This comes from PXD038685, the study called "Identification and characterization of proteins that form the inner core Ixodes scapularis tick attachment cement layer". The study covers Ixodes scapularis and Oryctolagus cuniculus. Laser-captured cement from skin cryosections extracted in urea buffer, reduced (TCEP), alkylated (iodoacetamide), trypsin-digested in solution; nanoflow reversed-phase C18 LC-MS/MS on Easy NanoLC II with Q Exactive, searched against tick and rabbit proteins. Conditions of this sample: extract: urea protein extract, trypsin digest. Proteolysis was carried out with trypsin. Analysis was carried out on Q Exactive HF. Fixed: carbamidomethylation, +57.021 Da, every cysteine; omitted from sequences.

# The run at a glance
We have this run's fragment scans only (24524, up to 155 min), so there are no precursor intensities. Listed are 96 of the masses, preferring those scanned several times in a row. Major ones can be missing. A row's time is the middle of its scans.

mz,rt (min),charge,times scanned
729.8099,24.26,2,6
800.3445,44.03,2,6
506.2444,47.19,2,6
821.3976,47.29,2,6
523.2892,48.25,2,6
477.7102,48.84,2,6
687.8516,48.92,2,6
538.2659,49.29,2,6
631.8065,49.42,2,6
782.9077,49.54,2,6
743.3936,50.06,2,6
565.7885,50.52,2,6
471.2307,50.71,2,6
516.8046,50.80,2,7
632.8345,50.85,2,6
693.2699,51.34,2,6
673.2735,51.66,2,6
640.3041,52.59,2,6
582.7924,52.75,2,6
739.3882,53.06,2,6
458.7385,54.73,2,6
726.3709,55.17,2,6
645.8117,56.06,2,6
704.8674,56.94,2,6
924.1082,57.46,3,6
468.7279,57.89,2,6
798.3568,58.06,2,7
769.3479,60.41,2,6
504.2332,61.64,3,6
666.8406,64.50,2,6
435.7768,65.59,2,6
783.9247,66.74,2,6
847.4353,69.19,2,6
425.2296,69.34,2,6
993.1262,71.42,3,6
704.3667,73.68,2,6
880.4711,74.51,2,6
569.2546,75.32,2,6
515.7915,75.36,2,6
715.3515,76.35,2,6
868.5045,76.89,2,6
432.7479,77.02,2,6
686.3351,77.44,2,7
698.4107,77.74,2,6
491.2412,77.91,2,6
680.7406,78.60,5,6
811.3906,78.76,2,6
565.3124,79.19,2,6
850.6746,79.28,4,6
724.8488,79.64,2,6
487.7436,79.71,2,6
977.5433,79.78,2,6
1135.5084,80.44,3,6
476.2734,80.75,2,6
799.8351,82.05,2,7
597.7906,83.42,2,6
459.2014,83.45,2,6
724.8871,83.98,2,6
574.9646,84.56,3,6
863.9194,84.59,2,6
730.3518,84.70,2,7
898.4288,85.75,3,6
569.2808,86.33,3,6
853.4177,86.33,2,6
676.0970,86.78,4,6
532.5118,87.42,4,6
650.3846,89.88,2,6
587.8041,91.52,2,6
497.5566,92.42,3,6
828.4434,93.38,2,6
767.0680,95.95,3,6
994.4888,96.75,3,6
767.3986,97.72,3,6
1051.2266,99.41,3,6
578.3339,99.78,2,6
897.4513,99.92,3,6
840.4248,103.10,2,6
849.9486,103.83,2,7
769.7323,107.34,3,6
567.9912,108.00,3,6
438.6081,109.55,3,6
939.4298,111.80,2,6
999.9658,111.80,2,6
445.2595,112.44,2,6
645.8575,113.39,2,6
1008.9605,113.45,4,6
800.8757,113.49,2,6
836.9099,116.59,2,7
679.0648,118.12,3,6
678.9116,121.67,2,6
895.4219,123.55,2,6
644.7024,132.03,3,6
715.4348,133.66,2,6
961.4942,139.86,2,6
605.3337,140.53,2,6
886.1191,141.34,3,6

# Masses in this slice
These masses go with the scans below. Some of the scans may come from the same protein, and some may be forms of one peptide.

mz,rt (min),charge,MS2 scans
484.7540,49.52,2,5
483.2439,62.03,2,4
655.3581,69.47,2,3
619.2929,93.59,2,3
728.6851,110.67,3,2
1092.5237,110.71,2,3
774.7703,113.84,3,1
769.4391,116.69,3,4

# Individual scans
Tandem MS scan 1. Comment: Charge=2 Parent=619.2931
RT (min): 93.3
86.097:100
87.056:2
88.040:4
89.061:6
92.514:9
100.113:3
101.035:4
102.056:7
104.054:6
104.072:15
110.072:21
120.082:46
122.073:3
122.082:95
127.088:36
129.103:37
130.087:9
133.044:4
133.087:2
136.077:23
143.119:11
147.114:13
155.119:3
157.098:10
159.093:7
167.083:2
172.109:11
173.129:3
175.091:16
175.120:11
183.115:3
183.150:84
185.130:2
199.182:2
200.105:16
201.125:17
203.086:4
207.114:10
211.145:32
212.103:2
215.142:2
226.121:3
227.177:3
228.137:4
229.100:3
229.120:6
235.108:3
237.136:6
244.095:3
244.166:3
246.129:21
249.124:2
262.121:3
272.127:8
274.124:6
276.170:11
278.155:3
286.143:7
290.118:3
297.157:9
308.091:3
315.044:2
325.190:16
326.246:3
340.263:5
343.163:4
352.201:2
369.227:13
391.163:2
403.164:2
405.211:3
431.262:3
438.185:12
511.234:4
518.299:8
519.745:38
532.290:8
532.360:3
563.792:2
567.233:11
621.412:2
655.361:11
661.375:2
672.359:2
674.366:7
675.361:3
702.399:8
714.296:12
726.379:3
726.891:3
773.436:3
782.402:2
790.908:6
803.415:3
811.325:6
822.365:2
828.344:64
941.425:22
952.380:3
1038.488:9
Candidates, best first:
1. [Carbamyl]-GVPLNFECMK, probability 80%
Source protein: Putative vitellogenin-2 (A0A4D5RG15), if the peptide is right
Identified fragments:
immonium L/I 86.097
y6 828.344
immonium F 120.082
y8^2+ 519.745
y1-H2O 129.103
y7 941.425
internal PLN 325.190
b2 200.105
y1 147.114
y3 438.185
y5 714.296
y4 567.233
a2 172.109
y8 1038.488
b3 297.157
y1-NH3 130.087
immonium E 102.056
y6-NH3 811.325
immonium M 104.054
y8-NH3^2+ 511.234
immonium C(cam) 133.044
b1 101.035
y2 278.155
immonium N 87.056
internal NFE 391.163

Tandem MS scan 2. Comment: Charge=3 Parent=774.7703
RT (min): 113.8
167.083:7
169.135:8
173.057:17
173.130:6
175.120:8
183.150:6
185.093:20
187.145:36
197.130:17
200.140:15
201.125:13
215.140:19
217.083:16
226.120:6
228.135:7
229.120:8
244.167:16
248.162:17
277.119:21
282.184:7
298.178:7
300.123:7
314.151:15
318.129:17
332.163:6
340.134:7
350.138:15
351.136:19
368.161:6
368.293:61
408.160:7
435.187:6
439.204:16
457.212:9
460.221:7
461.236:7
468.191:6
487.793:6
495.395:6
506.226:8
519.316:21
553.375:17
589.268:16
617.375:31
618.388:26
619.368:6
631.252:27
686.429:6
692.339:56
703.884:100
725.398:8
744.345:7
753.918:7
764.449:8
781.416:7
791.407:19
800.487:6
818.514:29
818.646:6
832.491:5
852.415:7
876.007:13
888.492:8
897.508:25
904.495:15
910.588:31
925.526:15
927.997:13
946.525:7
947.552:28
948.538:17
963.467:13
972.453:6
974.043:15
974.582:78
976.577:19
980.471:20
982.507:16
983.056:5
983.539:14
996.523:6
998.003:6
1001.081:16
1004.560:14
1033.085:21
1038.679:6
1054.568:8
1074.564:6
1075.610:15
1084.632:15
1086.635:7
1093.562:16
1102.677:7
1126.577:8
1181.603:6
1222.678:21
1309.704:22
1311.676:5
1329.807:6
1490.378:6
Candidates, best first:
1. LTTDVEYK[Carbamyl]NLKPLFPM[Oxidation]LLK, probability 90%
Source protein: Putative vitellogenin-2 (A0A4D5RG15)
Identified fragments:
y8 974.582
y3^2+ 187.145
y8-CH4SO 910.588
y5 617.375
b2 215.140
b2-H2O 197.130
y5-CH4SO 553.375
y14-NH3^2+ 888.492
y6 764.449
b3-H2O 298.178
y9 1102.677
y8^2+ 487.793
y11 1329.807
y13-CH4SO^2+ 800.487
y9-CH4SO 1038.679
y13^2+ 832.491

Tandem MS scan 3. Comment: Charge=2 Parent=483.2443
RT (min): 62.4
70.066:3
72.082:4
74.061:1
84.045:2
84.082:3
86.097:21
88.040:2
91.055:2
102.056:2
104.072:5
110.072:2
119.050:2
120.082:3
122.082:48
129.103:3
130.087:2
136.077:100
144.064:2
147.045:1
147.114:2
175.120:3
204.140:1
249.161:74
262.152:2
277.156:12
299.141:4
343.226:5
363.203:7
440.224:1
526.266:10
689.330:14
Candidates, best first:
1. YLYYTSR, probability 99%
Source protein: Putative vitellogenin-2 (A0A4D5RG15)
Identified fragments:
immonium Y 136.077
a2 249.161
immonium L/I 86.097
y5 689.330
b2 277.156
y4 526.266
y3 363.203
y1 175.120
y2 262.152
immonium T 74.061
b3 440.224

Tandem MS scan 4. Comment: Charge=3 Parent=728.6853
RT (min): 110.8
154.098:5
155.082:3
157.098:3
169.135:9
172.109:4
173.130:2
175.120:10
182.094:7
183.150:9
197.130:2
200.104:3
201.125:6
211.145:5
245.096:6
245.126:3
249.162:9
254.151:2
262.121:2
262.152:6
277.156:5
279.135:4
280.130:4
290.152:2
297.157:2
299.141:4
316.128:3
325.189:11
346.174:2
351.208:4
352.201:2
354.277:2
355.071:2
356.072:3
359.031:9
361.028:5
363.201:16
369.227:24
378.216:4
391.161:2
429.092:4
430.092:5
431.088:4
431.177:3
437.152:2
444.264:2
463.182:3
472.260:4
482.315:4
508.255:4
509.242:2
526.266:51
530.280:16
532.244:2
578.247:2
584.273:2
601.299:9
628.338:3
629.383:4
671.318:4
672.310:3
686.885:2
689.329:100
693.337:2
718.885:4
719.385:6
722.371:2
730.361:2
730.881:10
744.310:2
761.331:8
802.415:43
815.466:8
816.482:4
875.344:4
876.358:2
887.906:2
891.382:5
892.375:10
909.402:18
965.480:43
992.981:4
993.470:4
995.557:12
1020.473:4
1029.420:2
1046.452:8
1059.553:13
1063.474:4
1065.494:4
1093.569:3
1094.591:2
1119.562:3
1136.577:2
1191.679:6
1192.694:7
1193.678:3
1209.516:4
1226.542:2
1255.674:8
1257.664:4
Against scan 3, the neutral mass is about 1218.56 Da heavier. Shared peaks include that scan's y1, y2, y3, y4 and y5.
Candidates, best first:
1. GVPLNFECMK[Carbamyl]YLYYTSR, probability 75%
2. [Carbamyl]-GVPLNFECMKYLYYTSR, probability 10%
Same sequence; the site is what is uncertain.
Source protein: Putative vitellogenin-2 (A0A4D5RG15)
Identified fragments (best match):
y5 689.329
y4 526.266
y6 802.415
y7 965.480
y13^2+ 909.402
y3 363.201
internal PLN 325.189
y1 175.120
internal PLNFE 601.299
internal PL-CO 183.150
internal YL-CO 249.162
internal VP-CO 169.135
internal PLNFEC 761.331
y2 262.152
internal PL 211.145
internal YL 277.156
internal PLNF 472.260
y5-H2O 671.318
y4-H2O 508.255
y8-NH3 1119.562
b2 157.098
y2-NH3 245.126
internal CMK[Carbamyl] 463.182
y8 1136.577
internal VP 197.130
b3 254.151
y4-NH3 509.242
y3-NH3 346.174
internal NF 262.121
internal FEC 437.152
internal NFE 391.161

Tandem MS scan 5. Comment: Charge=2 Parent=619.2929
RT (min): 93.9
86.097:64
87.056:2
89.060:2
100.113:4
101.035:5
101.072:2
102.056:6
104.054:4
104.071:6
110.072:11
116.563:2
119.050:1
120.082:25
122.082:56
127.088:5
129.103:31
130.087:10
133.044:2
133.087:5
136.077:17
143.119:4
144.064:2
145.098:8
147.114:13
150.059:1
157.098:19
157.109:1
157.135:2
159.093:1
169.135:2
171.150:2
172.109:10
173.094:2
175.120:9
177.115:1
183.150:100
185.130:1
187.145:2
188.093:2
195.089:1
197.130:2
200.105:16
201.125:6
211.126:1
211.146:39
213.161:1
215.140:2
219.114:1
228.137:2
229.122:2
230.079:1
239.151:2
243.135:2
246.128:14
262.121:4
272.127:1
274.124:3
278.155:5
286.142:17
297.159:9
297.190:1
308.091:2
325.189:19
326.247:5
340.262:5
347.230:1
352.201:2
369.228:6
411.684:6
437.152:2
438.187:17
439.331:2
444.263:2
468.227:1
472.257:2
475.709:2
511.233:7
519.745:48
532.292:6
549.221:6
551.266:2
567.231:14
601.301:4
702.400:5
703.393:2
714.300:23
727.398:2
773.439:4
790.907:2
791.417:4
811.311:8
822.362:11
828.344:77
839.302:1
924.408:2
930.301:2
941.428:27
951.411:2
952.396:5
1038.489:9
Candidates, best first:
1. [Carbamyl]-GVPLNFECMK, probability 85%
Source protein: Putative vitellogenin-2 (A0A4D5RG15)
Identified fragments:
internal PL-CO 183.150
y6 828.344
immonium L/I 86.097
y8^2+ 519.745
internal PL 211.146
y1-H2O 129.103
y7 941.428
immonium F 120.082
y5 714.300
internal PLN 325.189
y3 438.187
b2 200.105
y4 567.231
y1 147.114
y1-NH3 130.087
a2 172.109
b3 297.159
y8 1038.489
y6-NH3 811.311
y8-NH3^2+ 511.233
immonium E 102.056
y4-H2O 549.221
b1 101.035
y2 278.155
immonium M 104.054
internal PLNFE 601.301
internal NF 262.121
internal PLNF 472.257
immonium C(cam) 133.044
internal VP-CO 169.135
internal VP 197.130
internal LN 228.137
internal FEC 437.152
immonium N 87.056
y7-NH3 924.408

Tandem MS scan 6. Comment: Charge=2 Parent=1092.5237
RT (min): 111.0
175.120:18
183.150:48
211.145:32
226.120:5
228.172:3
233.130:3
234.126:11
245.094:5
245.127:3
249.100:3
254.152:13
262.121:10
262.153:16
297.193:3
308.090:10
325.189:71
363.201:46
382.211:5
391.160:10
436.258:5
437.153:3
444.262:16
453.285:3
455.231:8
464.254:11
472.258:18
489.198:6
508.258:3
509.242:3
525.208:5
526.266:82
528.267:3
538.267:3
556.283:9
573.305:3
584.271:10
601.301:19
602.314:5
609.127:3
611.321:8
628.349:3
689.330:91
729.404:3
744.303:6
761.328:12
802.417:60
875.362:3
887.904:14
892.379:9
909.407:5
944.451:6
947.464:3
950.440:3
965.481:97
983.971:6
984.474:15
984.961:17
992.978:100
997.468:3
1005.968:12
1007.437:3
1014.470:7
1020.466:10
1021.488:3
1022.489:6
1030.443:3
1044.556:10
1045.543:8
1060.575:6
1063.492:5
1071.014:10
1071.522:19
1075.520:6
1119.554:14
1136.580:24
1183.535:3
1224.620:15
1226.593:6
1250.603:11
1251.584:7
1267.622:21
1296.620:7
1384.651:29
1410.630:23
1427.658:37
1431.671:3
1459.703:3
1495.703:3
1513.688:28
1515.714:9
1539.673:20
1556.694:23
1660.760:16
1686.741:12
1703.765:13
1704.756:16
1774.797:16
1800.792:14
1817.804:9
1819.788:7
Compared with scan 3, the neutral mass is about 1218.56 Da heavier. Shared peaks include that scan's y1, y2, y3, y4 and y5. Moved by the same mass: that scan's b2 to 1495.703 (b12 here).
Candidates, best first:
1. GVPLNFECMK[Carbamyl]YLYYTSR, probability 90%
Source protein: Putative vitellogenin-2 (A0A4D5RG15)
Identified fragments:
y7 965.481
y5 689.330
y4 526.266
internal PLN 325.189
y6 802.417
internal PL-CO 183.150
y3 363.201
y10 1427.658
internal PL 211.145
y8 1136.580
y11 1556.694
y10-NH3 1410.630
y9 1267.622
y11-NH3 1539.673
internal PLNFE 601.301
y1 175.120
internal PLNF 472.258
y2 262.153
y12 M+1 1704.756
y13-NH3 1800.792
y8-NH3 1119.554
b3 254.152
y12 1703.765
y15-NH3^2+ 1005.968
y12-NH3 1686.741
internal PLNFEC 761.328
internal NF-CO 234.126
b5-NH3 464.254
y9-NH3 1250.603
internal NF 262.121
y13 1817.804
b6-NH3 611.321
y15^2+ 1014.470
y13^2+ 909.407
internal FEC 437.153
b12 1495.703
b6 628.349
y7-H2O 947.464
y4-H2O 508.258
y4-NH3 509.242
y2-NH3 245.127

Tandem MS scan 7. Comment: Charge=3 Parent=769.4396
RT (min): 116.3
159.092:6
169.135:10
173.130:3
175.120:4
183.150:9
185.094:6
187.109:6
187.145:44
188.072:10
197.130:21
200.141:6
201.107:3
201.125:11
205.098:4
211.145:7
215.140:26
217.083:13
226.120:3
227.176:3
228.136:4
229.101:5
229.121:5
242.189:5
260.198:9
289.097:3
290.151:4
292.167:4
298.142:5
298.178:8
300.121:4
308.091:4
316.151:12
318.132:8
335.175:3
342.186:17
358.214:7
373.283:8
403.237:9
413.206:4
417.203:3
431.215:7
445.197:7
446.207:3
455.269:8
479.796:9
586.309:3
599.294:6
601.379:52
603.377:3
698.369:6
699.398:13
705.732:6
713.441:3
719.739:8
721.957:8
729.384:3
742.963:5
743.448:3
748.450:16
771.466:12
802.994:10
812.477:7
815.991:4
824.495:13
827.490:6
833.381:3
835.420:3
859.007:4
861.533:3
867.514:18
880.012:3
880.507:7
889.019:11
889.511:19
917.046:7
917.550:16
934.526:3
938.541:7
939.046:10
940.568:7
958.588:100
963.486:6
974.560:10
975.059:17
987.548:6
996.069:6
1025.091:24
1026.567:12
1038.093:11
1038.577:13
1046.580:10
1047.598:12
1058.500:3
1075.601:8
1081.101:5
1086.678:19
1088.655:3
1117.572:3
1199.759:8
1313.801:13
Compared with scan 2, the neutral mass is about 15.99 Da lighter. Shared peaks include scan 2's b2 and y3^2+. Moved by the same mass, divided by the ion's charge: that scan's y5 to 601.379, y6 to 748.450, y8 to 958.588, y8^2+ to 479.796, y9 to 1086.678.
Candidates, best first:
1. LTTDVEYK[Carbamyl]NLKPLFPMLLK, probability 90%
Source protein: Putative vitellogenin-2 (A0A4D5RG15)
Identified fragments:
y8 958.588
y5 601.379
y3^2+ 187.145
b2 215.140
b2-H2O 197.130
y9 1086.678
internal PML 342.186
y6 748.450
y11 1313.801
y13^2+ 824.495
internal PLFPML 699.398
internal TD 217.083
internal TDV 316.151
internal VE-CO 201.125
y14^2+ 889.019
y15^2+ M+1 939.046
y17^2+ 1046.580
y2 260.198
internal PL-CO 183.150
y8^2+ 479.796
internal TTD 318.132
y10 1199.759
b3-H2O 298.178
internal PLFP 455.269
y3 373.283
y14-NH3^2+ 880.507
internal PLF 358.214
internal TDVE 445.197
internal PL 211.145
y15^2+ 938.541
b4 431.215
y16^2+ 996.069
y16-NH3^2+ 987.548
internal NL-CO 200.141
y2-H2O 242.189
internal PM 229.101
internal TDV-H2O 298.142
y12^2+ 742.963
internal VE 229.121
y13-NH3^2+ 815.991
internal TTD-H2O 300.121
b4-H2O 413.206
internal NL 228.136
internal TTDV 417.203
internal PM-CO 201.107
y7 861.533
internal PLFPM 586.309
y14-H2O^2+ 880.012
internal YK[Carbamyl] 335.175
internal LL 227.176

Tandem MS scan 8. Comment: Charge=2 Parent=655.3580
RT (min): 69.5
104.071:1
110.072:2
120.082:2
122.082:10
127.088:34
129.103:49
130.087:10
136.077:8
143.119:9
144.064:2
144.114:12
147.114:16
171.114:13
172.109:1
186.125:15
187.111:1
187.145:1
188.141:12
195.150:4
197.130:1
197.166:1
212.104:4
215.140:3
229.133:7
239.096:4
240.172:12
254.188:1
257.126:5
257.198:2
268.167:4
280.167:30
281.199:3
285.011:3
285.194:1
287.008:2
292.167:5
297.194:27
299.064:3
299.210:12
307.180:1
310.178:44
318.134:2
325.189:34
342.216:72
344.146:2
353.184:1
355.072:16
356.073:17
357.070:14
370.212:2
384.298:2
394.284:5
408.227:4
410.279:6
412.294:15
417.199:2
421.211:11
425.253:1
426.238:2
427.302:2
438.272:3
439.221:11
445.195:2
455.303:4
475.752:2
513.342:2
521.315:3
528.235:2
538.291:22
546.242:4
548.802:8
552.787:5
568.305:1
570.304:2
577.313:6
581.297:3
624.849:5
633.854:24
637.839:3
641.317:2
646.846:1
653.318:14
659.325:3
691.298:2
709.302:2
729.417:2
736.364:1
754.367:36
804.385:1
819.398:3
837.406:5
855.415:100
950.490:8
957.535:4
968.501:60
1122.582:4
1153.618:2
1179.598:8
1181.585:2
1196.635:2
Candidates, best first:
1. LGK[Carbamyl]LTTDVEYK, probability 90%
Source protein: Putative vitellogenin-2 (A0A4D5RG15)
Identified fragments:
y7 855.415
b3 342.216
y8 968.501
y1-H2O 129.103
y2 310.178
y6 754.367
b3-NH3 325.189
y4 538.291
y1 147.114
y5 653.318
b2 171.114
y3 439.221
y3-H2O 421.211
y1-NH3 130.087
a2 143.119
y10-NH3 1179.598
immonium Y 136.077
y8-H2O 950.490
internal GK[Carbamyl] 229.133
y2-H2O 292.167
y7-H2O 837.406
b4 455.303
y9-NH3 1122.582
b4-NH3 438.272
internal LT 215.140
a4 427.302
internal TDVE 445.195
internal DVE 344.146
internal TTD 318.134
internal K[Carbamyl]L-CO 257.198
internal TTDV 417.199
y8-H2O^2+ 475.752
y9^2+ 570.304
prec-NH3^2+ 646.846
internal LT-H2O 197.130
internal K[Carbamyl]L 285.194
internal LT-CO 187.145

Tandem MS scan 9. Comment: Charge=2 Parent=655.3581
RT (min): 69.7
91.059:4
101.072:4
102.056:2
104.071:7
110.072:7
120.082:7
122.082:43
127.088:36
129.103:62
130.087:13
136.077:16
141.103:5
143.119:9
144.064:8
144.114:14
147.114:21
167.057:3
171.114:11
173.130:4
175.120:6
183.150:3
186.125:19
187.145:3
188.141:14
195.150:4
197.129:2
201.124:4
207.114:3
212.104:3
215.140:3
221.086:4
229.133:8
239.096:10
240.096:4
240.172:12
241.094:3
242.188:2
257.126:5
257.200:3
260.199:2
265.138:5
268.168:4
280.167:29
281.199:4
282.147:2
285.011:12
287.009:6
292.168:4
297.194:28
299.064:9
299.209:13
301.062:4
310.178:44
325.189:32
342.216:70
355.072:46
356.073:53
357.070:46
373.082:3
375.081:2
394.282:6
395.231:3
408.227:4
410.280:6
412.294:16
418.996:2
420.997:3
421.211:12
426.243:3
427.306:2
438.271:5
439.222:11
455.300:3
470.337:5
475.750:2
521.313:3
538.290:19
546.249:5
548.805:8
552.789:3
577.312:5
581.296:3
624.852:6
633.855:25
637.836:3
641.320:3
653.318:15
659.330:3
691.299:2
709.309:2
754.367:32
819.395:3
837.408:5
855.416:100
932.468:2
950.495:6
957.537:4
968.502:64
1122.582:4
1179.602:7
Same precursor as scan 8 and at about the same time. Shared peaks include scan 8's y1, y2, y3, y4, y5, y6, y7 and y8.
Candidates, best first:
1. LGK[Carbamyl]LTTDVEYK, probability 85%
Source protein: Putative vitellogenin-2 (A0A4D5RG15)
Identified fragments:
y7 855.416
b3 342.216
y8 968.502
y1-H2O 129.103
y2 310.178
b3-NH3 325.189
y6 754.367
y1 147.114
y4 538.290
immonium Y 136.077
y5 653.318
y1-NH3 130.087
y3-H2O 421.211
b2 171.114
y3 439.222
a2 143.119
internal GK[Carbamyl] 229.133
y10-NH3 1179.602
y8-H2O 950.495
y7-H2O 837.408
b4-NH3 438.271
y2-H2O 292.168
y9-NH3 1122.582
internal LT 215.140
b4 455.300
internal LT-CO 187.145
y8-H2O^2+ 475.750
internal LT-H2O 197.129
immonium E 102.056
a4 427.306

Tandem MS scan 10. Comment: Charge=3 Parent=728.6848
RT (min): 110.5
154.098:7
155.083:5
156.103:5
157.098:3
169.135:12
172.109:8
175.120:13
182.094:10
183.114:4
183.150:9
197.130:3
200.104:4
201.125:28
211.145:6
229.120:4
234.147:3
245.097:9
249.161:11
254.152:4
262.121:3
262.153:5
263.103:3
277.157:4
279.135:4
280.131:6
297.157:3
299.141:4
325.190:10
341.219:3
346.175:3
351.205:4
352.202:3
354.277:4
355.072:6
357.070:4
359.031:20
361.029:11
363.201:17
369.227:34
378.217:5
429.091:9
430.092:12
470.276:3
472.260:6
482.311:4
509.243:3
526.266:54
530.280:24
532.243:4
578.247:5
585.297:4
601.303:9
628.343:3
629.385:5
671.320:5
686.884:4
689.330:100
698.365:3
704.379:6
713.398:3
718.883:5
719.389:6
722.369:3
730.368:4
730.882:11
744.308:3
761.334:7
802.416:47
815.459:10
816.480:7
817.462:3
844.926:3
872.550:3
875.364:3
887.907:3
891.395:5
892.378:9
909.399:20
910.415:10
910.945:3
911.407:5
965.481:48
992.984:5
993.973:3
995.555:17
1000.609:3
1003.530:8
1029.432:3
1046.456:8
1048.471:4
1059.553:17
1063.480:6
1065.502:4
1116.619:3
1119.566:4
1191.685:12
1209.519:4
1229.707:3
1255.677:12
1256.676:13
Same neutral mass as scan 6, at another charge and at about the same time. Recurring here: scan 6's b3, y1, y2, y3, y4, y5, y6 and y7.
Candidates, best first:
1. GVPLNFECMK[Carbamyl]YLYYTSR, probability 85%
2. [Carbamyl]-GVPLNFECMKYLYYTSR, probability 5%
Same sequence; the site is what is uncertain.
Source protein: Putative vitellogenin-2 (A0A4D5RG15)
Identified fragments (best match):
y5 689.330
y4 526.266
y7 965.481
y6 802.416
y3 363.201
y1 175.120
internal PLN 325.190
internal PLNFE 601.303
internal PLNFEC 761.334
internal PLNF 472.260
y2 262.153
y5-H2O 671.320
b9 1048.471
b3 254.152
y3-NH3 346.175
y4-NH3 509.243
b2 157.098

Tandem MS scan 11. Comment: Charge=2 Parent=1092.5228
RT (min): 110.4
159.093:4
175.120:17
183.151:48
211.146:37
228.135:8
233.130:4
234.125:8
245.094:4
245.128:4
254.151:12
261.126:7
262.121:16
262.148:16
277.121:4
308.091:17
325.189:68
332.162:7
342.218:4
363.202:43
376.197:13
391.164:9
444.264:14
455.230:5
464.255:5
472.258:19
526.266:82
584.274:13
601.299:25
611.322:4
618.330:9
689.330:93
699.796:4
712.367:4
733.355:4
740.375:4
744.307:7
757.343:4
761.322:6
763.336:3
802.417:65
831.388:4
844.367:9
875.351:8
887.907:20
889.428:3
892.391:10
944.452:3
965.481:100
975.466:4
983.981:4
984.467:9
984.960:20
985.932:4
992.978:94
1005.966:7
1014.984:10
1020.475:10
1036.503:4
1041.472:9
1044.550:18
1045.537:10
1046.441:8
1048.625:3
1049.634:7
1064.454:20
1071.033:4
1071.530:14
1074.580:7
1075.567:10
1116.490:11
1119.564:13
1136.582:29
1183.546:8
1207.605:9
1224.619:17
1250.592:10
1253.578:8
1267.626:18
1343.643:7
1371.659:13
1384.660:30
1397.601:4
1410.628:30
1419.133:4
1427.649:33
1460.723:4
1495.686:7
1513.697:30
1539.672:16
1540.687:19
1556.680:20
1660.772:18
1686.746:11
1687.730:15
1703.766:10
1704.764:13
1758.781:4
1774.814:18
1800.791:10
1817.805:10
The same neutral mass and time as scan 6, whose y6, y7, y8, y9, y10, y11, y12 and y13 are here too. So this is probably the same peptide, though this scan can't settle it alone.
Candidates, best first: no confident match

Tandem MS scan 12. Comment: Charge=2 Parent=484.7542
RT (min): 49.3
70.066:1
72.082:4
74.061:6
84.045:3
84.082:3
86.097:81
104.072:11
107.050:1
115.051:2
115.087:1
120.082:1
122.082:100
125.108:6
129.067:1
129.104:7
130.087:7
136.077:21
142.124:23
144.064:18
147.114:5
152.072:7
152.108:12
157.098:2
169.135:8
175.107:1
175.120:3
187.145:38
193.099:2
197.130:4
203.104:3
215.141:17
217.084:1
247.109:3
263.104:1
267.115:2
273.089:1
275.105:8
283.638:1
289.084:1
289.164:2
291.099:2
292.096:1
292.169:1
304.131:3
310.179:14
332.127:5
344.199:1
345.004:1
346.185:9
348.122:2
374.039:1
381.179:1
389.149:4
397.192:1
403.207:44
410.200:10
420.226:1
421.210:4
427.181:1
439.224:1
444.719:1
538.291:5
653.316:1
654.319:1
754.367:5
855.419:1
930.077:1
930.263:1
Against scan 8, the neutral mass is about 341.21 Da lighter. The peaks in common include that scan's y1, y2, y3, y4, y5, y6 and y7.
Candidates, best first:
1. LTTDVEYK, probability 99%
Source protein: Putative vitellogenin-2 (A0A4D5RG15)
Identified fragments:
immonium L/I 86.097
a2 187.145
immonium Y 136.077
b2 215.141
y2 310.179
y1-H2O 129.104
y1-NH3 130.087
immonium T 74.061
y6 754.367
y1 147.114
y4 538.291
b2-H2O 197.130
immonium V 72.082
y3-H2O 421.210
immonium K-NH3 84.082
immonium E-H2O 84.045
y3 439.224
y5 653.316
y2-H2O 292.169
y7 855.419

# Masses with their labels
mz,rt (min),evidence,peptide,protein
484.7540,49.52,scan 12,LTTDVEYK,Putative vitellogenin-2 (A0A4D5RG15)
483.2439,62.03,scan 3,YLYYTSR,Putative vitellogenin-2 (A0A4D5RG15)
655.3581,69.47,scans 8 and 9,LGK[Carbamyl]LTTDVEYK,Putative vitellogenin-2 (A0A4D5RG15)
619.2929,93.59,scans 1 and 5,[Carbamyl]-GVPLNFECMK,Putative vitellogenin-2 (A0A4D5RG15)
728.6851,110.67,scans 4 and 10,GVPLNFECMK[Carbamyl]YLYYTSR (site uncertain),Putative vitellogenin-2 (A0A4D5RG15)
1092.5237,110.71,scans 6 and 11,GVPLNFECMK[Carbamyl]YLYYTSR,Putative vitellogenin-2 (A0A4D5RG15)
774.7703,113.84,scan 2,LTTDVEYK[Carbamyl]NLKPLFPM[Oxidation]LLK,Putative vitellogenin-2 (A0A4D5RG15)
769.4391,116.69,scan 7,LTTDVEYK[Carbamyl]NLKPLFPMLLK,Putative vitellogenin-2 (A0A4D5RG15)

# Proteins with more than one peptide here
- Scans 2, 3, 4, 5, 6, 7, 8, 9, 10 and 12: 6 peptides of Putative vitellogenin-2 (A0A4D5RG15). These scans cover residues 1230-1268 of its 1537 residues. Scan 1 may belong here too.